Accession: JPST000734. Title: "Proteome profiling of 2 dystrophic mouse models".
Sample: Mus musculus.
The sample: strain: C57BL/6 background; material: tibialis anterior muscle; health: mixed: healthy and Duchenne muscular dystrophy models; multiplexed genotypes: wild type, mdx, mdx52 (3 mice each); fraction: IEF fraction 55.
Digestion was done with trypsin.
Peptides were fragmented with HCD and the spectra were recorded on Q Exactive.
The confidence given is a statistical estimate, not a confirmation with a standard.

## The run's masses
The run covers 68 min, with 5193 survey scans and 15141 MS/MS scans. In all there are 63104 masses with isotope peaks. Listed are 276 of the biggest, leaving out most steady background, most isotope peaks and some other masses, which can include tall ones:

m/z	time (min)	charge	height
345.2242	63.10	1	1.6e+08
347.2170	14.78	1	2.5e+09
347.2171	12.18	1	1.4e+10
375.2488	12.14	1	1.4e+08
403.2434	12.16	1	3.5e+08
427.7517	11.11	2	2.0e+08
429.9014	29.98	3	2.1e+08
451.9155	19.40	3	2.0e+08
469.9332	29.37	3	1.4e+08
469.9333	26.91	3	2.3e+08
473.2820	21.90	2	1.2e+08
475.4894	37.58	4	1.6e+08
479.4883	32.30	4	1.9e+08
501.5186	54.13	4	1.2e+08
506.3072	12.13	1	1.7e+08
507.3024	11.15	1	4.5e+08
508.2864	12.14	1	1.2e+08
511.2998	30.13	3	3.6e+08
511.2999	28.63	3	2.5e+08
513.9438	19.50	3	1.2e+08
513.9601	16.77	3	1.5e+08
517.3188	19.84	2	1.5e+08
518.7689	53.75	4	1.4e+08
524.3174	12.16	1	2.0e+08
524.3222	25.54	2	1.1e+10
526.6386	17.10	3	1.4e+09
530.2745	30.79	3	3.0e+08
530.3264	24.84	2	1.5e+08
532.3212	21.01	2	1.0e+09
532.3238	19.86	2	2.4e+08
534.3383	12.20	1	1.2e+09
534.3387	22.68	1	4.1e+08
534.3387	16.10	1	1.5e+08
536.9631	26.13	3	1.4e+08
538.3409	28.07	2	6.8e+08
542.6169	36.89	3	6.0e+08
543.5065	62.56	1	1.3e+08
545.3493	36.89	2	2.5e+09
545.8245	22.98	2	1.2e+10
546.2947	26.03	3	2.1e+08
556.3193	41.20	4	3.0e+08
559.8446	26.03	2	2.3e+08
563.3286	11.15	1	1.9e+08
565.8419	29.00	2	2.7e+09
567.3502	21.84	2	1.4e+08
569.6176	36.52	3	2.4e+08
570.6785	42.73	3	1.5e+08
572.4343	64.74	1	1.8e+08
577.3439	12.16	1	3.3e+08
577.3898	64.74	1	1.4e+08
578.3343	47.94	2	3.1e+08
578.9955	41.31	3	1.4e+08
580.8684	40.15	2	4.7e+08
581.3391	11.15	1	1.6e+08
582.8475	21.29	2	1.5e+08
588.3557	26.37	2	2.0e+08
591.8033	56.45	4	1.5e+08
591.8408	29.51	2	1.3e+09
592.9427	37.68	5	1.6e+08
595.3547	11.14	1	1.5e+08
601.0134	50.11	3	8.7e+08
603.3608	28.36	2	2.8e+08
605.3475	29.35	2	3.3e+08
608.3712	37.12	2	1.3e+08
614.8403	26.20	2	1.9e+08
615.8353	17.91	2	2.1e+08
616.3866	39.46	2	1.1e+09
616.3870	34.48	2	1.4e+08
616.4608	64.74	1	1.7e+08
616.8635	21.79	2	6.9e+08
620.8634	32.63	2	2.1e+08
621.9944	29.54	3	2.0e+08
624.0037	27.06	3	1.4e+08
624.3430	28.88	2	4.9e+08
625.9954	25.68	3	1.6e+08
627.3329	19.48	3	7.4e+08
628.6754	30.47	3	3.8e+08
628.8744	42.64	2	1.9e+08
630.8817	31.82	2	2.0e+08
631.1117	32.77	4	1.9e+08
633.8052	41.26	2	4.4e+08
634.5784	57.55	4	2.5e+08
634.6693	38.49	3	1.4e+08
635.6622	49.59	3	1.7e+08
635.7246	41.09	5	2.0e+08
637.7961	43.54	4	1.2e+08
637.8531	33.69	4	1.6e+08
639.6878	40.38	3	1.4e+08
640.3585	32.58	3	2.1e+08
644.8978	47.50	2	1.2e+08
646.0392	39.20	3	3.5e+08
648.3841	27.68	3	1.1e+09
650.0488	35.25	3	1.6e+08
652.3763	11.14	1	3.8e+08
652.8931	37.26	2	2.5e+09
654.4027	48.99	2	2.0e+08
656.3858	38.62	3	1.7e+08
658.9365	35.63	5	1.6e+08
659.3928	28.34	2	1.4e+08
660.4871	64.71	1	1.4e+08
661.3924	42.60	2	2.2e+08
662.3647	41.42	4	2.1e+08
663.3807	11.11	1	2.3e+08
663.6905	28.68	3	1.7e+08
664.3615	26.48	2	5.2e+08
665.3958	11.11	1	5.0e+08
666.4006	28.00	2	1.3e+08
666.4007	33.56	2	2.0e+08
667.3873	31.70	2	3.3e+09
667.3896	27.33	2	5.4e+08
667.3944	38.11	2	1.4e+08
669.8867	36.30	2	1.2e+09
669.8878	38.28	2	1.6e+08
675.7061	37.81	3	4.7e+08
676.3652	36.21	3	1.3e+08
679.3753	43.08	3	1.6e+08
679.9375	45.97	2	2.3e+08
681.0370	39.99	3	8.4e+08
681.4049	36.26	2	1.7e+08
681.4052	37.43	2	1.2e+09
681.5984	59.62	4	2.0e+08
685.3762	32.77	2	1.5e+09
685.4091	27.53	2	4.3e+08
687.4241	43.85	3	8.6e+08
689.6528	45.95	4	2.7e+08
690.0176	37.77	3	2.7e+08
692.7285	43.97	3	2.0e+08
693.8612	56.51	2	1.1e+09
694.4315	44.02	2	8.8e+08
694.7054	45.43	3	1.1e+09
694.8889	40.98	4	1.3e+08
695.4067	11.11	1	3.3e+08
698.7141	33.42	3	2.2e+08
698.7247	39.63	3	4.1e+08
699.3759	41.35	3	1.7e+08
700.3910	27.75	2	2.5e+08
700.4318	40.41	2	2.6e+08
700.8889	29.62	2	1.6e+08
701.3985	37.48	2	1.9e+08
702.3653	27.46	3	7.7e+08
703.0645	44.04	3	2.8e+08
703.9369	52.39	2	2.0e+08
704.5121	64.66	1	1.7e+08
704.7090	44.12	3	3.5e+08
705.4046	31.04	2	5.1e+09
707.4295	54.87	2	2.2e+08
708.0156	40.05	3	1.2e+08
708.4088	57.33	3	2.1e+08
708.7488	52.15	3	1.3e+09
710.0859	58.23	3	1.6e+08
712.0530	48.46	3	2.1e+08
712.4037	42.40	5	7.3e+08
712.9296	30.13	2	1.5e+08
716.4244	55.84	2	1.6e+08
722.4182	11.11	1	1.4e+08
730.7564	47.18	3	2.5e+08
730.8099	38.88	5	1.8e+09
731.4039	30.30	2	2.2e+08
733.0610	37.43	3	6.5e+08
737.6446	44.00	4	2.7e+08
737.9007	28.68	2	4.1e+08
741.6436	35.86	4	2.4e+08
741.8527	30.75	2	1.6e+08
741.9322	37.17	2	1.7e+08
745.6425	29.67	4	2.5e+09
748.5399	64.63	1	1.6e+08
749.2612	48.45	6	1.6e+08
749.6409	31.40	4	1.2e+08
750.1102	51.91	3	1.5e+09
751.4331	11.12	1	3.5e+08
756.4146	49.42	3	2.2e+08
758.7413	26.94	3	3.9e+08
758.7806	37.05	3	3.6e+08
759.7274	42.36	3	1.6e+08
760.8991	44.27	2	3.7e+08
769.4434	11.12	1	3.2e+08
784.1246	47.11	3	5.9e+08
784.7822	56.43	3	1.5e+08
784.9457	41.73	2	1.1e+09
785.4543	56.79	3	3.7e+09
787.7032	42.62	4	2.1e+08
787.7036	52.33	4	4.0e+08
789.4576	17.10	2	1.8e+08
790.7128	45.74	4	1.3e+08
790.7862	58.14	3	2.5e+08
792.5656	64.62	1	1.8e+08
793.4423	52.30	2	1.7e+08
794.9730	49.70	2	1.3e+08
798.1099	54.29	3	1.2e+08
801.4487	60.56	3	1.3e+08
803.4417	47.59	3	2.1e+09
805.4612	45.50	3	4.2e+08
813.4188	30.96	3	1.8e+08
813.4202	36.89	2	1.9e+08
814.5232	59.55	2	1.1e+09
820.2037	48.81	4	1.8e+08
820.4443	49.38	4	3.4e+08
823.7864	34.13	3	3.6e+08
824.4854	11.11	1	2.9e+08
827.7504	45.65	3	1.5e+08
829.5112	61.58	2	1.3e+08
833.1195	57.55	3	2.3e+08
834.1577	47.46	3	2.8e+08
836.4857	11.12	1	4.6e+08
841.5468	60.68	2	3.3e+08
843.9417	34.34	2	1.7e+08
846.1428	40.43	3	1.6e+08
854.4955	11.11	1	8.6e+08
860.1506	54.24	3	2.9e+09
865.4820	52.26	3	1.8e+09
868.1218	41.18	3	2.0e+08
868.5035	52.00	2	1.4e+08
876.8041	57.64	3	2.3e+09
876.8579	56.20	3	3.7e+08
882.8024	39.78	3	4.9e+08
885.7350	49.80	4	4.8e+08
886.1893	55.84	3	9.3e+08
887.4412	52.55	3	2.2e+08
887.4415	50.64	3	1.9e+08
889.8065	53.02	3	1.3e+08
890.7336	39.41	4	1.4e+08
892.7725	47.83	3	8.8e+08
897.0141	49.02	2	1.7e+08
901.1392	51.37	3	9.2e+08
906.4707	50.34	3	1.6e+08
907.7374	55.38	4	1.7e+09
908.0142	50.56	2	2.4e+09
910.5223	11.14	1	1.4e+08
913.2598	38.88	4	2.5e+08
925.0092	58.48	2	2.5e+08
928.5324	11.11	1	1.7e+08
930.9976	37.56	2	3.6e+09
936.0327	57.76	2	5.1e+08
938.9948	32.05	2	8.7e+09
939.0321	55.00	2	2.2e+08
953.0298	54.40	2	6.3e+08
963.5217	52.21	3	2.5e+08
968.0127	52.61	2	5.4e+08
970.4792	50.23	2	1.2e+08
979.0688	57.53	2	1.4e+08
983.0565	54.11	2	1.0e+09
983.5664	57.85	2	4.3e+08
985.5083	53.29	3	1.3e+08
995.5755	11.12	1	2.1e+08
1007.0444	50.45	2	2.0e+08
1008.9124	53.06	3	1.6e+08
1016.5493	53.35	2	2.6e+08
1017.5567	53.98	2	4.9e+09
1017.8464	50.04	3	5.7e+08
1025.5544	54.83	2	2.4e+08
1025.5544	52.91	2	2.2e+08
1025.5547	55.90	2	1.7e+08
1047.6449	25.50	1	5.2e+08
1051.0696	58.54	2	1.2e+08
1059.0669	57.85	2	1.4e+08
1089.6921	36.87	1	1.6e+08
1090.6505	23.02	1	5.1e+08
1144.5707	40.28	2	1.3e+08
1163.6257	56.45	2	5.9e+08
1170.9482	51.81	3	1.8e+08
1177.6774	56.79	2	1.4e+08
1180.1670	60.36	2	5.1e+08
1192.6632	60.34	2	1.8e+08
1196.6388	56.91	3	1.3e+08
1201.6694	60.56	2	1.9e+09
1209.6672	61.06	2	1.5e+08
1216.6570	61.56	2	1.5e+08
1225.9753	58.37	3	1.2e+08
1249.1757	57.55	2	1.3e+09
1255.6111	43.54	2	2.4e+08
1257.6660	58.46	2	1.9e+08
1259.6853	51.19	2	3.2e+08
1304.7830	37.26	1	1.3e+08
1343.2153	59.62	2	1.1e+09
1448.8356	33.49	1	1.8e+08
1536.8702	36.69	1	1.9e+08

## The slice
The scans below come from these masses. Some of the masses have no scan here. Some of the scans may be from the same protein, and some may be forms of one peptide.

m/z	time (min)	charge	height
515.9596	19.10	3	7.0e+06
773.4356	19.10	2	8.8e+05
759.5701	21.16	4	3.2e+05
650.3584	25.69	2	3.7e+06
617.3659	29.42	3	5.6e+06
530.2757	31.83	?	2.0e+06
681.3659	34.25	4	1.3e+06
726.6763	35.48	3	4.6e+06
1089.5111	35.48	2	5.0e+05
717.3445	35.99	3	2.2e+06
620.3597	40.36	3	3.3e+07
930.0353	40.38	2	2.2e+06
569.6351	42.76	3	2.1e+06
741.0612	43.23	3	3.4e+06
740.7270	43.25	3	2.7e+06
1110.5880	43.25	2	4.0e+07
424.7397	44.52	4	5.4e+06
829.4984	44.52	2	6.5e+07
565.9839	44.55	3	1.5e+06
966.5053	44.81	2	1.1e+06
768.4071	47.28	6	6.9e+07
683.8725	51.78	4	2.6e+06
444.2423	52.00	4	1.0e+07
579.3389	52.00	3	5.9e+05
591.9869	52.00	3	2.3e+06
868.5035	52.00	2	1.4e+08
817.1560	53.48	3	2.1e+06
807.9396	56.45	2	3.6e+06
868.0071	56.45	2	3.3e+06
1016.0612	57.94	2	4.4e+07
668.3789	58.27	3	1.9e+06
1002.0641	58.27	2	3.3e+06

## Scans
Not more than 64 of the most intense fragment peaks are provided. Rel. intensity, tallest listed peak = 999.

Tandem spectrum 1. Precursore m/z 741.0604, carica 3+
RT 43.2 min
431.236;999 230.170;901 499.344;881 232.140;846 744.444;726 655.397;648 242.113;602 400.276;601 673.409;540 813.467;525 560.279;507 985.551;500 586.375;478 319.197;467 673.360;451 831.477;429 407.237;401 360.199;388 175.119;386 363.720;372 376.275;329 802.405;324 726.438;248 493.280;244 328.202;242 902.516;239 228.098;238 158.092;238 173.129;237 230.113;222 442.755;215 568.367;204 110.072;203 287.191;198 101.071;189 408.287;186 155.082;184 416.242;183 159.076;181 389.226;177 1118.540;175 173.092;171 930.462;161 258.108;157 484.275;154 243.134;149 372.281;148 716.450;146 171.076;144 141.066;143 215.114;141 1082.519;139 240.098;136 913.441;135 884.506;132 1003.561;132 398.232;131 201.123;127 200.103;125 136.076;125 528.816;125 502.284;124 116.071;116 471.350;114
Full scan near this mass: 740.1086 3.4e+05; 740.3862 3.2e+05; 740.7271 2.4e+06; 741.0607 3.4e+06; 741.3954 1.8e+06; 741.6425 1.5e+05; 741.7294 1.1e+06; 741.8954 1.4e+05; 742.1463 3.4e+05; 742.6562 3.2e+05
Fragment ions:
101.07,imm. Q
141.07,internal SA-H2O
155.08,internal AT-H2O
158.09,y1-NH3
159.08,internal SA
173.09,internal AT
173.13,internal TV-CO
175.12,y1
200.10,internal AQ
201.12,internal TV
215.11,y2-NH3
230.11,internal TQ
230.17,cleaved tag
232.14,y2
240.10,internal QE-H2O
243.13,internal EL
258.11,internal QE
287.19,b1
360.20,y3
372.28,a2
400.28,b2
431.24,y4
471.35,a3
499.34,b3
560.28,y5
568.37,b4-H2O
586.38,b4
655.40,b5-H2O
673.36,y6
673.41,b5
716.45,a6
726.44,b6-H2O
744.44,b6
802.41,y7
813.47,b7-H2O
831.48,b7
884.51,b8-H2O
902.52,b8
913.44,y8-NH3
930.46,y8
985.55,b9-H2O
1003.56,b9
1118.54,y10
Peptide candidates:
* [TMT6plex]-GLVSSASATVSTQELEAQGR with an M+1 precursor (firm, 99%)
Protein: Protein phosphatase 1 regulatory subunit 3A (Ppp1r3a, Q99MR9)

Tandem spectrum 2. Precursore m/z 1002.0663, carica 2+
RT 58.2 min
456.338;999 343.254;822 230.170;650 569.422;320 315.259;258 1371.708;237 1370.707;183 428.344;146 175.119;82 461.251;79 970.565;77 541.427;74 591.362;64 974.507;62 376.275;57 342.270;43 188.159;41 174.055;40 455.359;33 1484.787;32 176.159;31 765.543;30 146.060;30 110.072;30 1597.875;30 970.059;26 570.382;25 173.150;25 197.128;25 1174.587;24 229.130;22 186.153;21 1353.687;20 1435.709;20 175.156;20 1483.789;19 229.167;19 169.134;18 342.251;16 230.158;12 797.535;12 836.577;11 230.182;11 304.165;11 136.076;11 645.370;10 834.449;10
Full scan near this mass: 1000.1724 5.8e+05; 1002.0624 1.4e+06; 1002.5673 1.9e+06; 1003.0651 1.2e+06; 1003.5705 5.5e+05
Fragment ions:
169.13,internal PV-CO
175.12,y1
197.13,internal PV
230.17,cleaved tag
304.17,internal IW[Trp->Kynurenin]
315.26,a1
343.25,b1
428.34,a2
456.34,b2
461.25,y3-NH3
541.43,a3
569.42,b3
591.36,y4
765.54,b5
834.45,y6
836.58,b6
970.06,p-CH4SO++
974.51,y8-CH4SO
1174.59,y10-CH4SO
1370.71,y12-CH4SO
1371.71,y12-CH4SO isotope
1483.79,y13-CH4SO
1484.79,y13-CH4SO isotope
Peptide candidates:
* [TMT6plex]-LLIPVAEGM[Oxidation]NEIW[Trp->Kynurenin]LR (good, 85%)
Protein: Fermitin family homolog 2 (Fermt2, Q8CIB5)

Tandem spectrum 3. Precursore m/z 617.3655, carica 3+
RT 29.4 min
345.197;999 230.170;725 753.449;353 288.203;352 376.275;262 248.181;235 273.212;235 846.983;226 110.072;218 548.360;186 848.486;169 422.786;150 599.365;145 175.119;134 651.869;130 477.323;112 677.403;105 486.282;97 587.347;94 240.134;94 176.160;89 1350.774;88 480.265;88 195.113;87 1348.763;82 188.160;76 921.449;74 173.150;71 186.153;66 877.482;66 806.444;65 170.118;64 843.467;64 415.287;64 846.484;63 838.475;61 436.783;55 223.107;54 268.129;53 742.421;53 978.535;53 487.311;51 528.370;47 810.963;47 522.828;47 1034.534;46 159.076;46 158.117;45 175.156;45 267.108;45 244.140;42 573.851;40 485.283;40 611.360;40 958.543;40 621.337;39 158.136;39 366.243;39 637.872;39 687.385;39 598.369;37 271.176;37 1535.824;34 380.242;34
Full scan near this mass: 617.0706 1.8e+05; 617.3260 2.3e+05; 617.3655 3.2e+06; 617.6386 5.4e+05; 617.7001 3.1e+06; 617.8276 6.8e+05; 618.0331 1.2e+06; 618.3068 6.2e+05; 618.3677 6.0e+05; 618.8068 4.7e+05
Fragment ions:
230.17,cleaved tag
345.20,b1
376.28,y1
380.24,b3++
436.78,b4++
477.32,y2
487.31,b5++
522.83,b6++
528.37,internal GK[TMT6plex]I
548.36,y3
587.35,b7++
611.36,p-H2O+++
651.87,b8++
677.40,y4
687.39,b9++
753.45,y10++
806.44,y5
877.48,y6
978.54,y7
Peptide candidates:
* [TMT6plex]-DGK[TMT6plex]ITAEEATK[TMT6plex] (firm, 99%)
Protein: ATP-dependent 6-phosphofructokinase, muscle type (Pfkm, P47857)

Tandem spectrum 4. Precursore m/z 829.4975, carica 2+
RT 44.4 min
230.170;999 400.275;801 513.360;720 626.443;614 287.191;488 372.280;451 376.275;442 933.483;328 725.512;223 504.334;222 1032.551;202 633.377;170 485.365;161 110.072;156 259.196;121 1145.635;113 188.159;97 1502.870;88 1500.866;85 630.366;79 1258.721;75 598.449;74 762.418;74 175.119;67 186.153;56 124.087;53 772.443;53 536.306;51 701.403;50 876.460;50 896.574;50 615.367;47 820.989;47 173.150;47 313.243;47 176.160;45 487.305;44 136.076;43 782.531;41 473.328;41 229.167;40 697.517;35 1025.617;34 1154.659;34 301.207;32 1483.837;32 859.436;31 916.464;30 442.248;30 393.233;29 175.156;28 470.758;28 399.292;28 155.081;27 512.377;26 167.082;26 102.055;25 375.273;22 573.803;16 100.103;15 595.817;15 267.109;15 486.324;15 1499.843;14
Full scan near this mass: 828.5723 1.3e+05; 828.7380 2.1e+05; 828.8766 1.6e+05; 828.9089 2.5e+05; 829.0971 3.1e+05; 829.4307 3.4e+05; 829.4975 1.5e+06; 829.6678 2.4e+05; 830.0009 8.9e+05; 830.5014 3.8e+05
Fragment ions:
102.06,imm. E
230.17,cleaved tag
259.20,a1
287.19,b1
372.28,a2
376.28,y1
400.28,b2
485.37,a3
486.32,y2-H2O
487.31,y2-NH3
504.33,y2
513.36,b3
598.45,a4
615.37,y3-H2O
626.44,b4
633.38,y3
697.52,a5
725.51,b5
762.42,y4
782.53,b6
820.99,p-NH3++
859.44,y5-NH3
876.46,y5
896.57,b7
916.46,y6-NH3
933.48,y6
1025.62,b8
1032.55,y7
1145.64,y8
1154.66,b9
1258.72,y9
Peptide candidates:
* [TMT6plex]-GIILVGNEEQK[TMT6plex] (firm, 99%)
Protein: Complex I assembly factor ACAD9, mitochondrial (Acad9, Q8JZN5)

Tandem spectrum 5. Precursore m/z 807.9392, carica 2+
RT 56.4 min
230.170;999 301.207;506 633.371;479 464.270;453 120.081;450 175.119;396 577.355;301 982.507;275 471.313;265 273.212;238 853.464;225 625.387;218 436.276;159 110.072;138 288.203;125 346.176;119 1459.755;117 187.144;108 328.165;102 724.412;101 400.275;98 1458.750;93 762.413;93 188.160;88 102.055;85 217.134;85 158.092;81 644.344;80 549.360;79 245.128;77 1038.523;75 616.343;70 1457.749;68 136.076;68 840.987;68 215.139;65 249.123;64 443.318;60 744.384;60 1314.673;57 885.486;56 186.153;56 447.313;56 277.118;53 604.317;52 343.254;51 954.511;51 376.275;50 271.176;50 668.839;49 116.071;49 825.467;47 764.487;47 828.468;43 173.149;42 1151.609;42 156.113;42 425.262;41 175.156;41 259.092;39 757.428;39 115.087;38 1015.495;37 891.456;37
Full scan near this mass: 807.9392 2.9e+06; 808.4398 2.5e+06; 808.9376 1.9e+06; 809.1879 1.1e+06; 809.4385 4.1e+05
Fragment ions:
102.06,imm. E
120.08,imm. F
136.08,imm. Y
158.09,y1-NH3
175.12,y1
187.14,internal TI-CO
215.14,internal TI
217.13,internal PF-CO
230.17,cleaved tag
245.13,internal PF
249.12,internal FT
259.09,internal EE
271.18,y2-NH3
273.21,a1
277.12,internal FE
288.20,y2
301.21,b1
328.17,internal PFT-H2O
346.18,internal PFT
436.28,a2
464.27,b2
549.36,a3
577.36,b3
616.34,y5-NH3
633.37,y5
762.41,y6
825.47,a5
853.46,b5
891.46,y7
954.51,a6
982.51,b6
1038.52,y8
1151.61,y9
1314.67,y10
Peptide candidates:
* [TMT6plex]-AYIFEEPFTIR (firm, 99%)
Protein: ATP-dependent 6-phosphofructokinase, muscle type (Pfkm, P47857)

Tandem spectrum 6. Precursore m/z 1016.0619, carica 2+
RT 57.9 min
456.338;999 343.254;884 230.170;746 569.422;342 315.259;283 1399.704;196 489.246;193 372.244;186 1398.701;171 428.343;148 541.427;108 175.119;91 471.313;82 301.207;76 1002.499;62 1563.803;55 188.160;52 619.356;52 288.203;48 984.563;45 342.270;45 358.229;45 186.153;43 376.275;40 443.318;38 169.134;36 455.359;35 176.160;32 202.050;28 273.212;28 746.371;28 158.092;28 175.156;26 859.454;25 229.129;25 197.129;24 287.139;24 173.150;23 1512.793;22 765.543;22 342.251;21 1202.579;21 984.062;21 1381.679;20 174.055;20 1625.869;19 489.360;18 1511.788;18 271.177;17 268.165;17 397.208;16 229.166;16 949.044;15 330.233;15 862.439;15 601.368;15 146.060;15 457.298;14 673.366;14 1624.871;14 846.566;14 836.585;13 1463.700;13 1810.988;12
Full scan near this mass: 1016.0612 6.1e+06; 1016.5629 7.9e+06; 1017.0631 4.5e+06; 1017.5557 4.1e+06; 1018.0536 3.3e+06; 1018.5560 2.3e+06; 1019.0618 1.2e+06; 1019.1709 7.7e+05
Relative to scan 2, this peptide measures about 27.99 Da heavier. Recurring here: that scan's b1, b2, b3, b5, b6 and y1. Shifted by that mass: that scan's y4 to 619.36, y6 to 862.44.
Fragment ions:
158.09,y1-NH3
169.13,internal PV-CO
175.12,y1
197.13,internal PV
230.17,cleaved tag
268.17,internal PVA
271.18,y2-NH3
288.20,y2
315.26,a1
343.25,b1
397.21,internal PVAE
428.34,a2
456.34,b2
489.25,y3-NH3
541.43,a3
569.42,b3
619.36,y4
765.54,b5
836.59,b6
862.44,y6
984.06,p-CH4SO++
984.56,p-CH4SO++ isotope
1002.50,y8-CH4SO
1202.58,y10-CH4SO
1398.70,y12-CH4SO
1399.70,y12-CH4SO isotope
1511.79,y13-CH4SO
1512.79,y13-CH4SO isotope
1624.87,y14-CH4SO
1625.87,y14-CH4SO isotope
Peptide candidates:
* [TMT6plex]-LLIPVAEGM[Oxidation]NEIW[Dioxidation]LR (good, 90%)
Protein: Fermitin family homolog 2 (Fermt2, Q8CIB5)

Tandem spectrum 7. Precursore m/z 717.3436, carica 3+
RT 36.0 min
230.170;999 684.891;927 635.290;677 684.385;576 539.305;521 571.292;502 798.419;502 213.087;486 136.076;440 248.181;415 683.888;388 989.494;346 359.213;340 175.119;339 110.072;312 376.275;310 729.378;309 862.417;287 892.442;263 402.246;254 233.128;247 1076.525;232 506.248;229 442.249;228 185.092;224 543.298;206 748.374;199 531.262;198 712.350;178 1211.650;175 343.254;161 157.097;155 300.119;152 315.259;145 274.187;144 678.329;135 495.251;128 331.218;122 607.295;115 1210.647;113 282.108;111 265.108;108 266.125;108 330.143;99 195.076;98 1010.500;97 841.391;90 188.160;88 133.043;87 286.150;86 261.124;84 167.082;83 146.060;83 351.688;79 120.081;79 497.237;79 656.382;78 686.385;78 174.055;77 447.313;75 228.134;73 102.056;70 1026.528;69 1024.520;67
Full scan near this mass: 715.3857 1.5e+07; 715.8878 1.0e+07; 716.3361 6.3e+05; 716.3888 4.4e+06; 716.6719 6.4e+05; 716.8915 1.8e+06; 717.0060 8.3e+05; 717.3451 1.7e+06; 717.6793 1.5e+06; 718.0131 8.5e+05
Fragment ions:
102.06,imm. E
110.07,imm. H
136.08,imm. Y
175.12,y1
230.17,cleaved tag
274.19,y2
282.11,internal PDS-H2O
300.12,internal PDS
331.22,a1
359.21,b1
402.25,y3
442.25,b2-CH4SO
495.25,y7++
506.25,b2
539.31,y4
571.29,b3-CH4SO
607.30,a3
635.29,b3
712.35,y5-NH3
729.38,y5
748.37,b4
798.42,b5-CH4SO
862.42,b5
892.44,y6
989.49,y7
1010.50,b7-CH4SO
1076.53,y8
Peptide candidates:
* [TMT6plex]-EM[Oxidation]ELNPDSPYW[Trp->Kynurenin]HQVR (good, 90%)
Protein: Putative phospholipase B-like 2 (Plbd2, Q3TCN2)

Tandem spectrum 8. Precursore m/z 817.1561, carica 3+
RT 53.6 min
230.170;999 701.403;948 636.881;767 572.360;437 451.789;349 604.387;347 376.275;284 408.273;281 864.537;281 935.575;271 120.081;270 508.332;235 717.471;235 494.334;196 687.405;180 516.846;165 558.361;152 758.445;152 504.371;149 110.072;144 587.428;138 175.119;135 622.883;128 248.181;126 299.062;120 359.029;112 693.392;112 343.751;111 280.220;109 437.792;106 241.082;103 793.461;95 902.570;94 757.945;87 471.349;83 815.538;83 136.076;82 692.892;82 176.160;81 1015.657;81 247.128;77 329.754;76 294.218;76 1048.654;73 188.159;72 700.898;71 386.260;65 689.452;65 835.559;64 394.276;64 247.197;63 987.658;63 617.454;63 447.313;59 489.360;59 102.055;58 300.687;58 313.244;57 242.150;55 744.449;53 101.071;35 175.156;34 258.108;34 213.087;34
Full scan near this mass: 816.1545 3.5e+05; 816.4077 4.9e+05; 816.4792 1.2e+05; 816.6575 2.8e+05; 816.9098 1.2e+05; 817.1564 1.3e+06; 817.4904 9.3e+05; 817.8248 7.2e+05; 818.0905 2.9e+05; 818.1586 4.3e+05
Fragment ions:
101.07,imm. Q
102.06,imm. E
120.08,imm. F
230.17,cleaved tag
242.15,internal LQ
258.11,internal QE
294.22,b1++
343.75,b2++
376.28,y1
408.27,b3++
451.79,b4++
508.33,b5++
572.36,b6++
587.43,b1
604.39,y2
636.88,b7++
692.89,b8-NH3++
693.39,b8-NH3++ isotope
701.40,b8++
717.47,y3
757.95,b9++
758.45,b9++ isotope
793.46,b10++
815.54,b3
864.54,y4
902.57,b4
935.58,y5
987.66,a5
1015.66,b5
1048.65,y6
Peptide candidates:
* [TMT6plex]-K[TMT6plex]VESLQEEIAFLK[Succinyl]K[TMT6plex] (good, 90%)
Protein: Vimentin (Vim, P20152)

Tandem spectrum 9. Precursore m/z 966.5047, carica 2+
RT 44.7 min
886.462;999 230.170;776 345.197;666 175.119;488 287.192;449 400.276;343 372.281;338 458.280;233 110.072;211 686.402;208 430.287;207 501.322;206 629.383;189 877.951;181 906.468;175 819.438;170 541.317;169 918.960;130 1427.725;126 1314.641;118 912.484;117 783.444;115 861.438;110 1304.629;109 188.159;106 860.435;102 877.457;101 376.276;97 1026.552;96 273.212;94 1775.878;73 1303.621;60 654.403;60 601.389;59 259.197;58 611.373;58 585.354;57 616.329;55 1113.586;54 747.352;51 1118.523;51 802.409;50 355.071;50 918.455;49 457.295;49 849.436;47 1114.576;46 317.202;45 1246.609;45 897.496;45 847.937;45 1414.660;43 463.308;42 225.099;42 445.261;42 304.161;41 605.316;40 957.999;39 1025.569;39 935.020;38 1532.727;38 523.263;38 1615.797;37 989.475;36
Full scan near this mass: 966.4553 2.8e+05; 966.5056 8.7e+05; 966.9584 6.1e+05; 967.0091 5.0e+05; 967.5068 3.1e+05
Fragment ions:
175.12,y1
230.17,cleaved tag
259.20,a1
287.19,b1
304.16,y2
372.28,a2
400.28,b2
501.32,b3
601.39,a4
611.37,b4-H2O
629.38,b4
686.40,b5
783.44,b6
802.41,y7-NH3
819.44,y7
897.50,b7
906.47,y8
958.00,p-NH3++
1026.55,b8
1113.59,b9
1246.61,y11
1303.62,y12
1414.66,y13-NH3
1532.73,y14
Peptide candidates:
* [TMT6plex]-GITQGPNESPSAFLER (firm, 99%)
Protein: Gag-Pol polyprotein (gag-pro-pol, G4V4Z1)

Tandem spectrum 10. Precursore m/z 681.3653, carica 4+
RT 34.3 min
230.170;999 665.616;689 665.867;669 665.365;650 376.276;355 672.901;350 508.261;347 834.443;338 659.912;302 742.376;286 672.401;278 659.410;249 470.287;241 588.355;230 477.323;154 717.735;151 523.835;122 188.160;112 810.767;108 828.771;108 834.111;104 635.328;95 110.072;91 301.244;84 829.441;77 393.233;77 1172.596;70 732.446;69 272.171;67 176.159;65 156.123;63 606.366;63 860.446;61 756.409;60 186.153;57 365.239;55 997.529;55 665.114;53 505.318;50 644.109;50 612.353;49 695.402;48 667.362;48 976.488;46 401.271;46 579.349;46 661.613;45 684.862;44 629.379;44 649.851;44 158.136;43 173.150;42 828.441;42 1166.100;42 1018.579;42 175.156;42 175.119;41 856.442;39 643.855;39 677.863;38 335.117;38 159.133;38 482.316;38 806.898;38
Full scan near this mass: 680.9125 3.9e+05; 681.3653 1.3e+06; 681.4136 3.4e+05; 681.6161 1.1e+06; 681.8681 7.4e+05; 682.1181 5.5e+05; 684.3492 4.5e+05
Fragment ions:
230.17,cleaved tag
365.24,a1
376.28,y1
393.23,b1
477.32,y2
482.32,y4++
508.26,b2
588.36,y3-H2O
606.37,y3
635.33,b6++
665.37,p-CH4SO++++
665.62,p-CH4SO++++ isotope
665.87,p-CH4SO++++ 2nd isotope
677.86,y7++
684.86,b7++
742.38,b8++
806.90,b9++
Peptide candidates:
* [TMT6plex]-YDGK[TMT6plex]W[Dioxidation]EVDEM[Oxidation]K[TMT6plex]ETK[TMT6plex] (good, 85%)
Protein: Calnexin (Canx, P35564)

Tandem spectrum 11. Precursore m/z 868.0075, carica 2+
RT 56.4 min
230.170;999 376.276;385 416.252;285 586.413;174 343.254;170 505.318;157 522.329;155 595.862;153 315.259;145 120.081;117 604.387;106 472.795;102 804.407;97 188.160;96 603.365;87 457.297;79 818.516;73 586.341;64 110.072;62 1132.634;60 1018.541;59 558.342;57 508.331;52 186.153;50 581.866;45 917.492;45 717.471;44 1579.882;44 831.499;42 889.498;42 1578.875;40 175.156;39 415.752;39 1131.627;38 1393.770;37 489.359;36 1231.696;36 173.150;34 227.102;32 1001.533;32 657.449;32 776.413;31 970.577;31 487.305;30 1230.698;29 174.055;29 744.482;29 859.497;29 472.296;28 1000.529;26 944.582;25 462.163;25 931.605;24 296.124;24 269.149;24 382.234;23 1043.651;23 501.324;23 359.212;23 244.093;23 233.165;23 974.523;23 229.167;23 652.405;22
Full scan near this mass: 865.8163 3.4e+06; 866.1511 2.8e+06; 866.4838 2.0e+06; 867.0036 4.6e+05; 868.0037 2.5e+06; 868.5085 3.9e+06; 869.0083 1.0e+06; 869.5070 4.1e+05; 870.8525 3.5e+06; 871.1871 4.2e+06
Fragment ions:
230.17,cleaved tag
315.26,a1
343.25,b1
376.28,y1
457.30,b2
462.16,internal NEW[Dioxidation]
487.31,y2-H2O
505.32,y2
558.34,a3
586.34,b3
604.39,y3
717.47,y4
776.41,a4
804.41,b4
818.52,y5
859.50,p-NH3++
889.50,a5
917.49,b5
931.61,y6
1000.53,b6-H2O
1001.53,b6-H2O isotope
1018.54,b6
1131.63,b7
1230.70,b8
1231.70,b8 isotope
Peptide candidates:
* [TMT6plex]-INEW[Dioxidation]LTLVEK[TMT6plex] (good, 90%)
Protein: Cytoplasmic dynein 1 heavy chain 1 (Dync1h1, Q9JHU4)

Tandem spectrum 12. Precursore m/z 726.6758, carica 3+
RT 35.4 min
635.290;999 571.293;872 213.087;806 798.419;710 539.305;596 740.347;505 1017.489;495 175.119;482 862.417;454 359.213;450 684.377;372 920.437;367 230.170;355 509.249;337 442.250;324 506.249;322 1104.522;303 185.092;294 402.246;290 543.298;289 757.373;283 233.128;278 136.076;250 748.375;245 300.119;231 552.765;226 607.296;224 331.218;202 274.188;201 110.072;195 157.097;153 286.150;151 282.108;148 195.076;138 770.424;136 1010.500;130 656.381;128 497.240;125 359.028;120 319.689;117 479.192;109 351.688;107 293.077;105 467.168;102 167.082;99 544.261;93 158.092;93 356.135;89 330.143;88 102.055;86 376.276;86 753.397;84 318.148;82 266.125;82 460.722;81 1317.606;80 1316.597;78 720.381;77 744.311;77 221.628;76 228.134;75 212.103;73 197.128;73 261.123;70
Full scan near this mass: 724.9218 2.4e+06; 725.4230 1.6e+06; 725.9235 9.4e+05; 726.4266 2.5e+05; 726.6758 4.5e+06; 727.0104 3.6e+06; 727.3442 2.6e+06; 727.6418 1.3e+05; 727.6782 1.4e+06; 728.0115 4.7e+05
Relative to scan 7, the neutral mass is about 28.00 Da heavier. Recurring here: scan 7's b2, b3, b4, b5, y1, y2, y3 and y4. Moved by the same mass, divided by the ion's charge: scan 7's y5 to 757.37, y6 to 920.44, y7 to 1017.49, y7++ to 509.25, y8 to 1104.52.
Fragment ions:
102.06,imm. E
110.07,imm. H
136.08,imm. Y
157.10,internal SP-CO
158.09,y1-NH3
167.08,internal SP-H2O
175.12,y1
185.09,internal SP
212.10,internal NP
213.09,internal PD
228.13,internal LN
230.17,cleaved tag
233.13,internal PY-CO
261.12,internal PY
266.13,internal HQ
274.19,y2
282.11,internal PDS-H2O
300.12,internal PDS
331.22,a1
356.14,internal W[Dioxidation]H
359.21,b1
402.25,y3
442.25,b2-CH4SO
460.72,y6++
479.19,internal PYW[Dioxidation]
506.25,b2
509.25,y7++
539.31,y4
552.77,y8++
571.29,b3-CH4SO
607.30,a3
635.29,b3
684.38,b4-CH4SO
720.38,a4
740.35,y5-NH3
744.31,internal PYW[Dioxidation]HQ
748.38,b4
757.37,y5
798.42,b5-CH4SO
862.42,b5
920.44,y6
1010.50,b7-CH4SO
1017.49,y7
1104.52,y8
1316.60,y10
1317.61,y10 isotope
Peptide candidates:
* [TMT6plex]-EM[Oxidation]ELNPDSPYW[Dioxidation]HQVR (good, 85%)
Protein: Putative phospholipase B-like 2 (Plbd2, Q3TCN2)

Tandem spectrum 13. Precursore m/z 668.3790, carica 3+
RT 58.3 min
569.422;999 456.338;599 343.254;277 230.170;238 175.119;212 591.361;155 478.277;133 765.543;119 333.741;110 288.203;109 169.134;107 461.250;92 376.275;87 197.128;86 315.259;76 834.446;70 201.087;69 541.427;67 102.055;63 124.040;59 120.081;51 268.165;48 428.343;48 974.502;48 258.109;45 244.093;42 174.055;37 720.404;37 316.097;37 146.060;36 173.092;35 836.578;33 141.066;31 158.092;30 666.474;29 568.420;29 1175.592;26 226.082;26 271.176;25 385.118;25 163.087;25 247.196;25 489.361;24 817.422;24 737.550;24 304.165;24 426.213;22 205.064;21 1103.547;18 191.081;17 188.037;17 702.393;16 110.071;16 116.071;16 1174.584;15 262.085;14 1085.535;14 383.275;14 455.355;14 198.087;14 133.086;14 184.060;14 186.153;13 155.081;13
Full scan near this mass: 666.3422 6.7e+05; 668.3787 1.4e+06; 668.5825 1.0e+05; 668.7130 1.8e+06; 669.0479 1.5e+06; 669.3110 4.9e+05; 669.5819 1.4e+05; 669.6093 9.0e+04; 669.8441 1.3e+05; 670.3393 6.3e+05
Same neutral mass as scan 2, in a different charge state and at about the same time. Shared peaks include scan 2's b1, b2, b3, b5, b6, y1, y4 and y6.
Fragment ions:
102.06,imm. E
158.09,y1-NH3
169.13,internal PV-CO
173.09,internal AE-CO
175.12,y1
197.13,internal PV
201.09,internal AE
205.06,internal GM[Oxidation]
226.08,internal NE-H2O
230.17,cleaved tag
244.09,internal NE
258.11,internal AEG
262.09,internal M[Oxidation]N
268.17,internal PVA
271.18,y2-NH3
288.20,y2
304.17,internal IW[Trp->Kynurenin]
315.26,a1
343.25,b1
428.34,a2
456.34,b2
461.25,y3-NH3
478.28,y3
541.43,a3
569.42,b3
591.36,y4
666.47,b4
702.39,y5-H2O
720.40,y5
737.55,a5
765.54,b5
817.42,y6-NH3
834.45,y6
836.58,b6
974.50,y8-CH4SO
1103.55,y9-CH4SO
1174.58,y10-CH4SO
Peptide candidates:
* [TMT6plex]-LLIPVAEGM[Oxidation]NEIW[Trp->Kynurenin]LR (good, 90%)
Protein: Fermitin family homolog 2 (Fermt2, Q8CIB5)

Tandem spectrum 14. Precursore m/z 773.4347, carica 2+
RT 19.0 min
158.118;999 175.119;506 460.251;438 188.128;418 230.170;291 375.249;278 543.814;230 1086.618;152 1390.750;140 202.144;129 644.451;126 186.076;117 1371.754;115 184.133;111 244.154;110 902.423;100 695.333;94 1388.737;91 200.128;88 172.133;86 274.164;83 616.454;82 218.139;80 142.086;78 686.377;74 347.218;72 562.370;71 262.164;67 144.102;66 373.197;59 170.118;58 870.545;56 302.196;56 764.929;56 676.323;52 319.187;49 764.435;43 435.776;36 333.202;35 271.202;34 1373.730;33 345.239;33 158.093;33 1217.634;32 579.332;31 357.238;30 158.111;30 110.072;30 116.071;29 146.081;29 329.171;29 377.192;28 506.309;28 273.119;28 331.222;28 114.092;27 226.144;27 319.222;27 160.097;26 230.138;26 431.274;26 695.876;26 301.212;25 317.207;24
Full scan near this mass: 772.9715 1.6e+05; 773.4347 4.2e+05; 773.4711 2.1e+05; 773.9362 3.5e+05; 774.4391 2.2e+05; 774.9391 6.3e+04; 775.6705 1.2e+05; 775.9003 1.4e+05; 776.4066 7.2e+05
Fragment ions:
158.09,y1-NH3
175.12,y1
230.17,cleaved tag
273.12,y2-NH3
460.25,y4
543.81,b6++
579.33,b7++
616.45,a2
644.45,b2
676.32,y6
686.38,b9++
764.44,p-H2O++
764.93,p-NH3++
870.55,b4
902.42,y8
1086.62,b6
1371.75,b9
Peptide candidates:
* [TMT6plex]-GK[TMT6plex]PETDAVDR (good, 95%)
Protein: Tight junction protein 1 (Tjp1, P39447)

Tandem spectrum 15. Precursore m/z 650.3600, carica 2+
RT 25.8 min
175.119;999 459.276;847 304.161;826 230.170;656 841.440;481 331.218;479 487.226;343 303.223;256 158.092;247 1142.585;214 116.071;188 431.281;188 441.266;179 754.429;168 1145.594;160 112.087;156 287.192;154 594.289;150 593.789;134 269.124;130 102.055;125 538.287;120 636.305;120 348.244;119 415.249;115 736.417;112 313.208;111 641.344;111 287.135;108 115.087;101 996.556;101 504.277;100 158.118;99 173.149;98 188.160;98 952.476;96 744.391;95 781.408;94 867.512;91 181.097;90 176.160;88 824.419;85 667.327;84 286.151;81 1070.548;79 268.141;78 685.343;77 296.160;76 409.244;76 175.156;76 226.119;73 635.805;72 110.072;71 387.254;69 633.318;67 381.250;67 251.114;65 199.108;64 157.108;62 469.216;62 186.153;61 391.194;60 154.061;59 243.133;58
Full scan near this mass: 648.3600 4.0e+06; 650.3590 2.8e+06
Fragment ions:
102.06,imm. E
112.09,imm. R-NH3
157.11,y1-H2O
158.09,y1-NH3
175.12,y1
181.10,internal PT-H2O
199.11,internal PT
226.12,internal QP
230.17,cleaved tag
243.13,internal IE
286.15,y2-H2O
287.14,y2-NH3
296.16,internal PPT
303.22,a1
304.16,y2
331.22,b1
409.24,internal PPTI
431.28,a2
441.27,b2-H2O
459.28,b2
538.29,internal PPTIE
667.33,internal PPTIEE
736.42,b5-H2O
744.39,y6
754.43,b5
824.42,y7-NH3
841.44,y7
867.51,b6
952.48,y8-NH3
996.56,b7
Peptide candidates:
* [TMT6plex]-TQPPTIEER (firm, 99%)
Protein: Peroxisomal biogenesis factor 39 (Pex39, Q9D727)

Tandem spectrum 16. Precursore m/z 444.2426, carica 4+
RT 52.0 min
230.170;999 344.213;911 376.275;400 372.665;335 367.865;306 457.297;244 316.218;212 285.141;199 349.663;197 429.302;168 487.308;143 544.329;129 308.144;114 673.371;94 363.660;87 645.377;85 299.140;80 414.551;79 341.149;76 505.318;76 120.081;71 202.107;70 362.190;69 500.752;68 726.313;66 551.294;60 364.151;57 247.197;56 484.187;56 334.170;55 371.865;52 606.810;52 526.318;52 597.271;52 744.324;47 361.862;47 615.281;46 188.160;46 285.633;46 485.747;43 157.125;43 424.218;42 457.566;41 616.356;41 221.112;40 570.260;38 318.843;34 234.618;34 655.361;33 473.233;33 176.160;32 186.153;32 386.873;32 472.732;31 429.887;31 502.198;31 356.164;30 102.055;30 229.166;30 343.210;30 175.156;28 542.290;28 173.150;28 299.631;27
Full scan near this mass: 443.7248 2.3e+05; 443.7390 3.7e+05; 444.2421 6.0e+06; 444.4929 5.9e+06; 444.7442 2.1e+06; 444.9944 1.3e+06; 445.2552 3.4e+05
Fragment ions:
102.06,imm. E
120.08,imm. F
230.17,cleaved tag
316.22,a1
344.21,b1
364.15,internal SEF
376.28,y1
429.30,a2
457.30,b2
526.32,b3-H2O
542.29,y7-H2O++
544.33,b3
551.29,y7++
606.81,y8-H2O++
645.38,a4
655.36,b4-H2O
673.37,b4
Peptide candidates:
* [TMT6plex]-NLSEFGLIQEK[TMT6plex] with a calcium ion in place of two protons (+37.947 Da) (unlocalised) (good, 90%)
Protein: Complex I assembly factor ACAD9, mitochondrial (Acad9, Q8JZN5)

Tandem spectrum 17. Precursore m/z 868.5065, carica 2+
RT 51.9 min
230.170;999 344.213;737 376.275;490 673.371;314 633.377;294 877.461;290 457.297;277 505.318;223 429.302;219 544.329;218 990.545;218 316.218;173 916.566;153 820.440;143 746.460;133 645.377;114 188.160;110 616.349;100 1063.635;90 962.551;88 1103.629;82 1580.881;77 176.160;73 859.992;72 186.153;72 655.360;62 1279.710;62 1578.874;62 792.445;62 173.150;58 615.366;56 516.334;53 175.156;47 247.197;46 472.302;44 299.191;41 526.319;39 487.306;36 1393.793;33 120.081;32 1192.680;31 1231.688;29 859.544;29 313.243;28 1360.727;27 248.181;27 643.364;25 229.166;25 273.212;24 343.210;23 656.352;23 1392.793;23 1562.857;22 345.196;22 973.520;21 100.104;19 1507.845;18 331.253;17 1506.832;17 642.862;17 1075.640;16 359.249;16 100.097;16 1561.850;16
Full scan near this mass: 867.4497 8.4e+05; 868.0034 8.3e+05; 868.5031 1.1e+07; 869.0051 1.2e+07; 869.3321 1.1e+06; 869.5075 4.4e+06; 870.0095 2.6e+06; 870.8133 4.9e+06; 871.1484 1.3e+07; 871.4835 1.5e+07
Relative to scan 16, the neutral mass is about 37.94 Da lighter. Recurring here: that scan's b1, b2, b3, b4 and y1.
Fragment ions:
120.08,imm. F
230.17,cleaved tag
316.22,a1
344.21,b1
359.25,y1-NH3
376.28,y1
429.30,a2
457.30,b2
487.31,y2-H2O
505.32,y2
516.33,a3
526.32,b3-H2O
544.33,b3
615.37,y3-H2O
616.35,y3-NH3
633.38,y3
645.38,a4
655.36,b4-H2O
673.37,b4
746.46,y4
792.45,a5
820.44,b5
859.54,y5
859.99,p-NH3++
877.46,b6
916.57,y6
962.55,a7
973.52,b7-NH3
990.55,b7
1063.64,y7
1075.64,a8
1103.63,b8
1192.68,y8
1231.69,b9
1279.71,y9
1360.73,b10
1392.79,y10
1393.79,y10 isotope
Peptide candidates:
* [TMT6plex]-NLSEFGLIQEK[TMT6plex] (firm, 99%)
Protein: Complex I assembly factor ACAD9, mitochondrial (Acad9, Q8JZN5)

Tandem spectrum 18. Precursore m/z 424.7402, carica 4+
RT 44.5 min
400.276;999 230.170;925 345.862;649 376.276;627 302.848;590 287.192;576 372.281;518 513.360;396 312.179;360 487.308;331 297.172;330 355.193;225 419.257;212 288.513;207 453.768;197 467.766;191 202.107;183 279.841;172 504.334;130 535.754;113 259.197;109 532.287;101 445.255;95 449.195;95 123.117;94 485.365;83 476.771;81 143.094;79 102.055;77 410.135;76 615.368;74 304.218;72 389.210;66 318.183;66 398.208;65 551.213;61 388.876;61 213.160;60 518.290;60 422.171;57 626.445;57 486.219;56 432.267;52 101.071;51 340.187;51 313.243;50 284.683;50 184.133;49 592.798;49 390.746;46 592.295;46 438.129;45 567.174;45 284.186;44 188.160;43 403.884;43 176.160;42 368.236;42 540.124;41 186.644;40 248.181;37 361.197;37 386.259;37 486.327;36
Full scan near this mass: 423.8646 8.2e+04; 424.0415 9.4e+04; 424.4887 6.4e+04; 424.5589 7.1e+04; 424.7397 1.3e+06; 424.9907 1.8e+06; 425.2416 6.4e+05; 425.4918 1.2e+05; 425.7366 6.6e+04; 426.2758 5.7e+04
Compared with scan 4, this peptide measures about 37.95 Da heavier. Recurring here: that scan's b1, b2, b3, b4, y1 and y2.
Fragment ions:
101.07,imm. Q
102.06,imm. E
230.17,cleaved tag
259.20,a1
287.19,b1
372.28,a2
376.28,y1
400.28,b2
438.13,internal VGNE[Cation:Ca]
449.20,y5-NH3++
485.37,a3
486.22,y6++
486.33,y2-H2O
487.31,y2-NH3
504.33,y2
513.36,b3
535.75,y7++
592.30,y8++
592.80,y8++ isotope
615.37,y3-H2O
626.45,b4
Peptide candidates:
* [TMT6plex]-GIILVGNEEQK[TMT6plex], carrying a calcium ion in place of two protons (+37.947 Da) at an undetermined site (good, 90%)
Protein: Complex I assembly factor ACAD9, mitochondrial (Acad9, Q8JZN5)

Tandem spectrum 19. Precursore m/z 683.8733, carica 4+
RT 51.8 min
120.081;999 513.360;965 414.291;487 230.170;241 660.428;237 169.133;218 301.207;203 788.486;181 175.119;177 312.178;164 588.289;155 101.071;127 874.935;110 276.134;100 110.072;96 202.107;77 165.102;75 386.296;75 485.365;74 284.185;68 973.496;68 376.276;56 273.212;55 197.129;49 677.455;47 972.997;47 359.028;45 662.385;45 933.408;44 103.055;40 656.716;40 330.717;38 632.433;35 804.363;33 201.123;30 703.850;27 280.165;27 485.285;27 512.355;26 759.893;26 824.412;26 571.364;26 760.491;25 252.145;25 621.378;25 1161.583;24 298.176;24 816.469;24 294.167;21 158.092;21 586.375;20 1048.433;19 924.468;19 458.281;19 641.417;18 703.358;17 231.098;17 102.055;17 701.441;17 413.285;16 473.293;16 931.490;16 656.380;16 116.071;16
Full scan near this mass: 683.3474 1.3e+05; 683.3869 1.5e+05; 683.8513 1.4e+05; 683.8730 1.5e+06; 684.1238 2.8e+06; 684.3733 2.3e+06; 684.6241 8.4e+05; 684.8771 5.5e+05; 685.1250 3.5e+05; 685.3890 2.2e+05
Fragment ions:
101.07,imm. Q
102.06,imm. E
110.07,imm. H
120.08,imm. F
158.09,y1-NH3
169.13,internal PV-CO
175.12,y1
197.13,internal PV
201.12,internal VT
230.17,cleaved tag
231.10,internal TE
273.21,a1
276.13,internal FQ
280.17,internal PVT-H2O
294.17,y2-H2O
298.18,internal PVT
301.21,b1
312.18,y2
386.30,a2
414.29,b2
473.29,internal K[TMT6plex]D
485.37,a3
513.36,b3
586.38,internal LK[TMT6plex]D
588.29,y4
632.43,a4
660.43,b4
701.44,internal TELK[TMT6plex]
759.89,y10++
760.49,a5
788.49,b5
804.36,y6
824.41,y11++
874.94,y12++
924.47,y13++
933.41,y7
973.00,y14++
973.50,y14++ isotope
1048.43,y8
Peptide candidates:
* [TMT6plex]-ALVFQPVTELK[TMT6plex]DQ[Deamidated]TDFEHR (firm, 99%)
Protein: ATP-dependent 6-phosphofructokinase, muscle type (Pfkm, P47857)

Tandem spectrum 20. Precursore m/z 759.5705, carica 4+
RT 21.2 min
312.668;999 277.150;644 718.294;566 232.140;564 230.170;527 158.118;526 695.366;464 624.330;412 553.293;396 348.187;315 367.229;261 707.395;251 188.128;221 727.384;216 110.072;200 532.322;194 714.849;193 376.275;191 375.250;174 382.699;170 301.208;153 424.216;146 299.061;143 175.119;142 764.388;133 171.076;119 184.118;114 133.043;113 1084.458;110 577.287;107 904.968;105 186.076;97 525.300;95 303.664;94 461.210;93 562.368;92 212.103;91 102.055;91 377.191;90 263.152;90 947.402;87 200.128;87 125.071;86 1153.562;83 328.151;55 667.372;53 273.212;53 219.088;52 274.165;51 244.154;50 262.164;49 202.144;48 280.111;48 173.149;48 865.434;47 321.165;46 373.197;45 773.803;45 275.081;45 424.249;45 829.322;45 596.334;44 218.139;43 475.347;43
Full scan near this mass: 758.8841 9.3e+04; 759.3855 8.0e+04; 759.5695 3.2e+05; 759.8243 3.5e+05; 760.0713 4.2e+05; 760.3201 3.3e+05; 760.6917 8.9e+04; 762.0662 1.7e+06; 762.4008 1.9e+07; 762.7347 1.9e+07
Fragment ions:
102.06,imm. E
110.07,imm. H
133.04,imm. C(cam)
175.12,y1
184.12,b1++
230.17,cleaved tag
232.14,y2
275.08,internal C[Carbamidomethyl]N
277.15,b3++
303.66,b4-H2O++
312.67,b4++
348.19,b5++
367.23,b1
382.70,b6-H2O++
424.25,b2
461.21,y5
525.30,a3
553.29,b3
596.33,a4
624.33,b4
667.37,a5
695.37,b5
718.29,y7
764.39,b6-H2O
829.32,y8-NH3
865.43,b7-H2O
947.40,y9
1084.46,y10
Peptide candidates:
* [TMT6plex]-HGEAASTEC[Carbamidomethyl]NSVC[Carbamidomethyl]FGDHTQPC[Carbamidomethyl]GGDGR (good, 90%)
Protein: Kremen protein 1 (Kremen1, Q99N43)

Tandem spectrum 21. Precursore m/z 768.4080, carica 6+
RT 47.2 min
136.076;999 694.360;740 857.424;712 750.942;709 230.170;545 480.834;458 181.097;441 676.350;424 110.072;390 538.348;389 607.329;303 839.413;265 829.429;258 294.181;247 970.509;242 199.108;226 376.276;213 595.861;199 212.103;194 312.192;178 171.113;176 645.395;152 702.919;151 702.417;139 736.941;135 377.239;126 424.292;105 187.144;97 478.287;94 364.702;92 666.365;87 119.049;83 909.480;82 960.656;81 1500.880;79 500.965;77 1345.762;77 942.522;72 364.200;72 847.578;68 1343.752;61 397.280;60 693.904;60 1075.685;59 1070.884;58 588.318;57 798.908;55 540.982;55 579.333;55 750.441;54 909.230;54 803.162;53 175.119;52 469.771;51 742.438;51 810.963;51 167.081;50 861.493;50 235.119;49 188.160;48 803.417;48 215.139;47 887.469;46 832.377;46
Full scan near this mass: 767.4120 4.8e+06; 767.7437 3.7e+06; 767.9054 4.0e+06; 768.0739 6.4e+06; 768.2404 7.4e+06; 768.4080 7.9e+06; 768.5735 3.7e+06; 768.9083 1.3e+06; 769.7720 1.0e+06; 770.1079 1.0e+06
Fragment ions:
110.07,imm. H
136.08,imm. Y
171.11,internal LG
181.10,internal PT-H2O
187.14,internal TI-CO
199.11,internal PT
212.10,internal PN
215.14,internal TI
230.17,cleaved tag
235.12,internal HP
294.18,internal IPT-H2O
312.19,internal IPT
376.28,y1
377.24,b1
424.29,y3++
478.29,b2
480.83,y4++
500.97,y9+++
538.35,y5++
579.33,a3
588.32,internal DK[TMT6plex]D
595.86,y6++
607.33,b3
645.40,y7++
666.37,a4
676.35,b4-H2O
693.90,y8-NH3++
694.36,b4
702.42,y8++
702.92,y8++ isotope
750.94,y9++
810.96,y10-NH3++
829.43,a5
839.41,b5-H2O
847.58,y3
857.42,b5
960.66,y4
970.51,b6
1075.69,y5
1500.88,y9
Peptide candidates:
* [TMT6plex]-FTESYIPTIIC[Carbamidomethyl]SHEDK[TMT6plex]DDLGANHPNVDDINK[TMT6plex]K[TMT6plex] with an M+3 precursor (good, 90%)
Protein: Protein phosphatase 1 regulatory subunit 3A (Ppp1r3a, Q99MR9)

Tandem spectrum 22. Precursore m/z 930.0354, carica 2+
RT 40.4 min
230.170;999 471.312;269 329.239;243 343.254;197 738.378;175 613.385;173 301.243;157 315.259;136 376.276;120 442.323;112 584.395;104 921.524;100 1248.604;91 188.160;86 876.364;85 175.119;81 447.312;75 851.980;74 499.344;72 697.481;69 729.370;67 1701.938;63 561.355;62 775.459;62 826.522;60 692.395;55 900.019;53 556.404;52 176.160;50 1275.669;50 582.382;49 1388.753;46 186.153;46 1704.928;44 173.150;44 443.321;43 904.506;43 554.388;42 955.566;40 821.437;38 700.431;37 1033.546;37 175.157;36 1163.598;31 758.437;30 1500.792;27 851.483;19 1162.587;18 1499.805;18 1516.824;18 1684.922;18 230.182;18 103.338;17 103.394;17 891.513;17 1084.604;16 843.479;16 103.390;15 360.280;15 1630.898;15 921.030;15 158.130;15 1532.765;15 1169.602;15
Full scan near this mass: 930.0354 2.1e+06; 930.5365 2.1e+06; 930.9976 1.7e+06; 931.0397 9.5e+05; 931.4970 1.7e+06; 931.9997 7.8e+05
Fragment ions:
175.12,y1
230.17,cleaved tag
315.26,a1
343.25,b1
443.32,a2
471.31,b2
556.40,a3
584.40,b3
697.48,b4
758.44,y4-NH3
775.46,y4
826.52,b5
904.51,y5
921.03,p-H2O++
921.52,p-NH3++
955.57,b6
1033.55,y6
1084.60,b7
1162.59,y7
1275.67,y8
1388.75,y9
1516.82,y10
Peptide candidates:
* [TMT6plex]-LQLLEEENK[TMT6plex]ER (firm, 99%)
Protein: Mitochondrial fission factor (Mff, Q6PCP5)
Probably mixed in: [TMT6plex]-VLGNPSNEEMNAK[TMT6plex]/2 at m/z 931.00, with y1 376.28, b2 442.32, y2 447.31, b3 499.34, y3 561.36, b4 613.39, y4 692.40, y5 821.44, b9 1169.60, y9 1248.60, y12 1532.77

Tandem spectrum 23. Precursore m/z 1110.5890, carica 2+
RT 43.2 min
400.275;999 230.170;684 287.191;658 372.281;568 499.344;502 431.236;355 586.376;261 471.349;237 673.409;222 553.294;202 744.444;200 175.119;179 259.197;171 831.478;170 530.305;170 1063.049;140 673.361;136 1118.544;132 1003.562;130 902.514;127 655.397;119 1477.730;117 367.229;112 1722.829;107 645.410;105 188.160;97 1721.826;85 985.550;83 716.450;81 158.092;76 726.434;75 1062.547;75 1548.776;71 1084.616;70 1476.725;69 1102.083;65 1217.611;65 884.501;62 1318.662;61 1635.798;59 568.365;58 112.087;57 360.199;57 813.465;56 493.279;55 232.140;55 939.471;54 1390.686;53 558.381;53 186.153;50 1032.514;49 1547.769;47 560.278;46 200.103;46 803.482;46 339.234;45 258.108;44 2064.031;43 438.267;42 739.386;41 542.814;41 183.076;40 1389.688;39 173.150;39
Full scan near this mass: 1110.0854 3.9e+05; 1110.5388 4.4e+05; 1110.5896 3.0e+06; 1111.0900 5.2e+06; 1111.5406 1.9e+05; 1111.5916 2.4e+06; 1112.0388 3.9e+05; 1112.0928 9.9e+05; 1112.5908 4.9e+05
Fragment ions:
112.09,imm. R-NH3
158.09,y1-NH3
175.12,y1
200.10,internal AQ
230.17,cleaved tag
232.14,y2
258.11,internal QE
259.20,a1
287.19,b1
360.20,y3
372.28,a2
400.28,b2
431.24,y4
471.35,a3
499.34,b3
558.38,a4
560.28,y5
568.37,b4-H2O
586.38,b4
645.41,a5
655.40,b5-H2O
673.36,y6
673.41,b5
716.45,a6
726.43,b6-H2O
744.44,b6
803.48,a7
813.47,b7-H2O
831.48,b7
884.50,b8-H2O
902.51,b8
985.55,b9-H2O
1003.56,b9
1084.62,b10-H2O
1102.08,p-NH3++
1118.54,y10
1217.61,y11
1318.66,y12
1389.69,y13
1390.69,y13 isotope
1476.73,y14
1477.73,y14 isotope
1547.77,y15
1548.78,y15 isotope
1721.83,y17
1722.83,y17 isotope
Peptide candidates:
* [TMT6plex]-GLVSSASATVSTQELEAQGR (firm, 99%)
Protein: Protein phosphatase 1 regulatory subunit 3A (Ppp1r3a, Q99MR9)

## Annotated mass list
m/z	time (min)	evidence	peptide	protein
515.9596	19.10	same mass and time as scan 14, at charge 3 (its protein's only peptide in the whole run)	[TMT6plex]-GK[TMT6plex]PETDAVDR	Tjp1 (rests on one peptide)
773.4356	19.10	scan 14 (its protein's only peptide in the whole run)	[TMT6plex]-GK[TMT6plex]PETDAVDR	Tjp1 (rests on one peptide)
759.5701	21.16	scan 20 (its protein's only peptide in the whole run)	[TMT6plex]-HGEAASTEC[Carbamidomethyl]NSVC[Carbamidomethyl]FGDHTQPC[Carbamidomethyl]GGDGR	Kremen1 (rests on one peptide)
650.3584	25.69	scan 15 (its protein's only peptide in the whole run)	[TMT6plex]-TQPPTIEER	Pex39 (rests on one peptide)
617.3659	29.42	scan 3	[TMT6plex]-DGK[TMT6plex]ITAEEATK[TMT6plex]	Pfkm
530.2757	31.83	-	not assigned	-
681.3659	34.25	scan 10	[TMT6plex]-YDGK[TMT6plex]W[Dioxidation]EVDEM[Oxidation]K[TMT6plex]ETK[TMT6plex]	Canx
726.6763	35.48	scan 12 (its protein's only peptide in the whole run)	[TMT6plex]-EM[Oxidation]ELNPDSPYW[Dioxidation]HQVR	Plbd2 (rests on one peptide)
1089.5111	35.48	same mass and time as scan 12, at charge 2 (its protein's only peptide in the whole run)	[TMT6plex]-EM[Oxidation]ELNPDSPYW[Dioxidation]HQVR	Plbd2 (rests on one peptide)
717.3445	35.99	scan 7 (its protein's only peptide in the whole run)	[TMT6plex]-EM[Oxidation]ELNPDSPYW[Trp->Kynurenin]HQVR	Plbd2 (rests on one peptide)
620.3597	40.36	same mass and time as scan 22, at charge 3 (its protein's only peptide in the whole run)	[TMT6plex]-LQLLEEENK[TMT6plex]ER	Mff (rests on one peptide)
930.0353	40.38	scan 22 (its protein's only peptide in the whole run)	[TMT6plex]-LQLLEEENK[TMT6plex]ER	Mff (rests on one peptide)
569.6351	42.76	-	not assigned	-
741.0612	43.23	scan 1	[TMT6plex]-GLVSSASATVSTQELEAQGR with an M+1 precursor	Ppp1r3a
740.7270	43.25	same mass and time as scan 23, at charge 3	[TMT6plex]-GLVSSASATVSTQELEAQGR	Ppp1r3a
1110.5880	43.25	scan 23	[TMT6plex]-GLVSSASATVSTQELEAQGR	Ppp1r3a
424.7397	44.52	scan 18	[TMT6plex]-GIILVGNEEQK[TMT6plex] + a calcium ion in place of two protons (+37.947 Da) (site open)	Acad9
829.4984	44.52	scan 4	[TMT6plex]-GIILVGNEEQK[TMT6plex]	Acad9
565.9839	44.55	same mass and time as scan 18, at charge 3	[TMT6plex]-GIILVGNEEQK[TMT6plex] with a calcium ion in place of two protons (+37.947 Da); the site is not settled	Acad9
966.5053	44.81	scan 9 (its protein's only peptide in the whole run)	[TMT6plex]-GITQGPNESPSAFLER	gag-pro-pol (rests on one peptide)
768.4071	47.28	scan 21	[TMT6plex]-FTESYIPTIIC[Carbamidomethyl]SHEDK[TMT6plex]DDLGANHPNVDDINK[TMT6plex]K[TMT6plex] with an M+3 precursor	Ppp1r3a
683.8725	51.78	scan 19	[TMT6plex]-ALVFQPVTELK[TMT6plex]DQ[Deamidated]TDFEHR	Pfkm
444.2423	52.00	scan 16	[TMT6plex]-NLSEFGLIQEK[TMT6plex] with a calcium ion in place of two protons (+37.947 Da); the site is not settled	Acad9
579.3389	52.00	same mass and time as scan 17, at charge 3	[TMT6plex]-NLSEFGLIQEK[TMT6plex]	Acad9
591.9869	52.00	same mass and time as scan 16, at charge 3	[TMT6plex]-NLSEFGLIQEK[TMT6plex] + a calcium ion in place of two protons (+37.947 Da) (site open)	Acad9
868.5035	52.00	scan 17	[TMT6plex]-NLSEFGLIQEK[TMT6plex]	Acad9
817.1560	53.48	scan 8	[TMT6plex]-K[TMT6plex]VESLQEEIAFLK[Succinyl]K[TMT6plex]	Vim
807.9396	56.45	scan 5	[TMT6plex]-AYIFEEPFTIR	Pfkm
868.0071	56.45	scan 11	[TMT6plex]-INEW[Dioxidation]LTLVEK[TMT6plex]	Dync1h1
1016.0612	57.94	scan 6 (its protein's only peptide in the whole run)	[TMT6plex]-LLIPVAEGM[Oxidation]NEIW[Dioxidation]LR	Fermt2 (rests on one peptide)
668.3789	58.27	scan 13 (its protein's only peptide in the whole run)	[TMT6plex]-LLIPVAEGM[Oxidation]NEIW[Trp->Kynurenin]LR	Fermt2 (rests on one peptide)
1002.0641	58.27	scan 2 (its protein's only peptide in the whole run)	[TMT6plex]-LLIPVAEGM[Oxidation]NEIW[Trp->Kynurenin]LR	Fermt2 (rests on one peptide)

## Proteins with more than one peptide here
- Scans 1, 21 and 23: 2 peptides of Protein phosphatase 1 regulatory subunit 3A (Ppp1r3a, Q99MR9). These scans cover residues 281-312 and 1012-1031 of its 1089 residues.
- Scans 3, 5 and 19: 3 peptides of ATP-dependent 6-phosphofructokinase, muscle type (Pfkm, P47857). These scans cover residues 142-152, 593-603 and 717-735 of its 780 residues.
- Scans 4, 16, 17 and 18: 2 peptides of Complex I assembly factor ACAD9, mitochondrial (Acad9, Q8JZN5). These scans cover residues 156-166 and 339-349 of its 625 residues.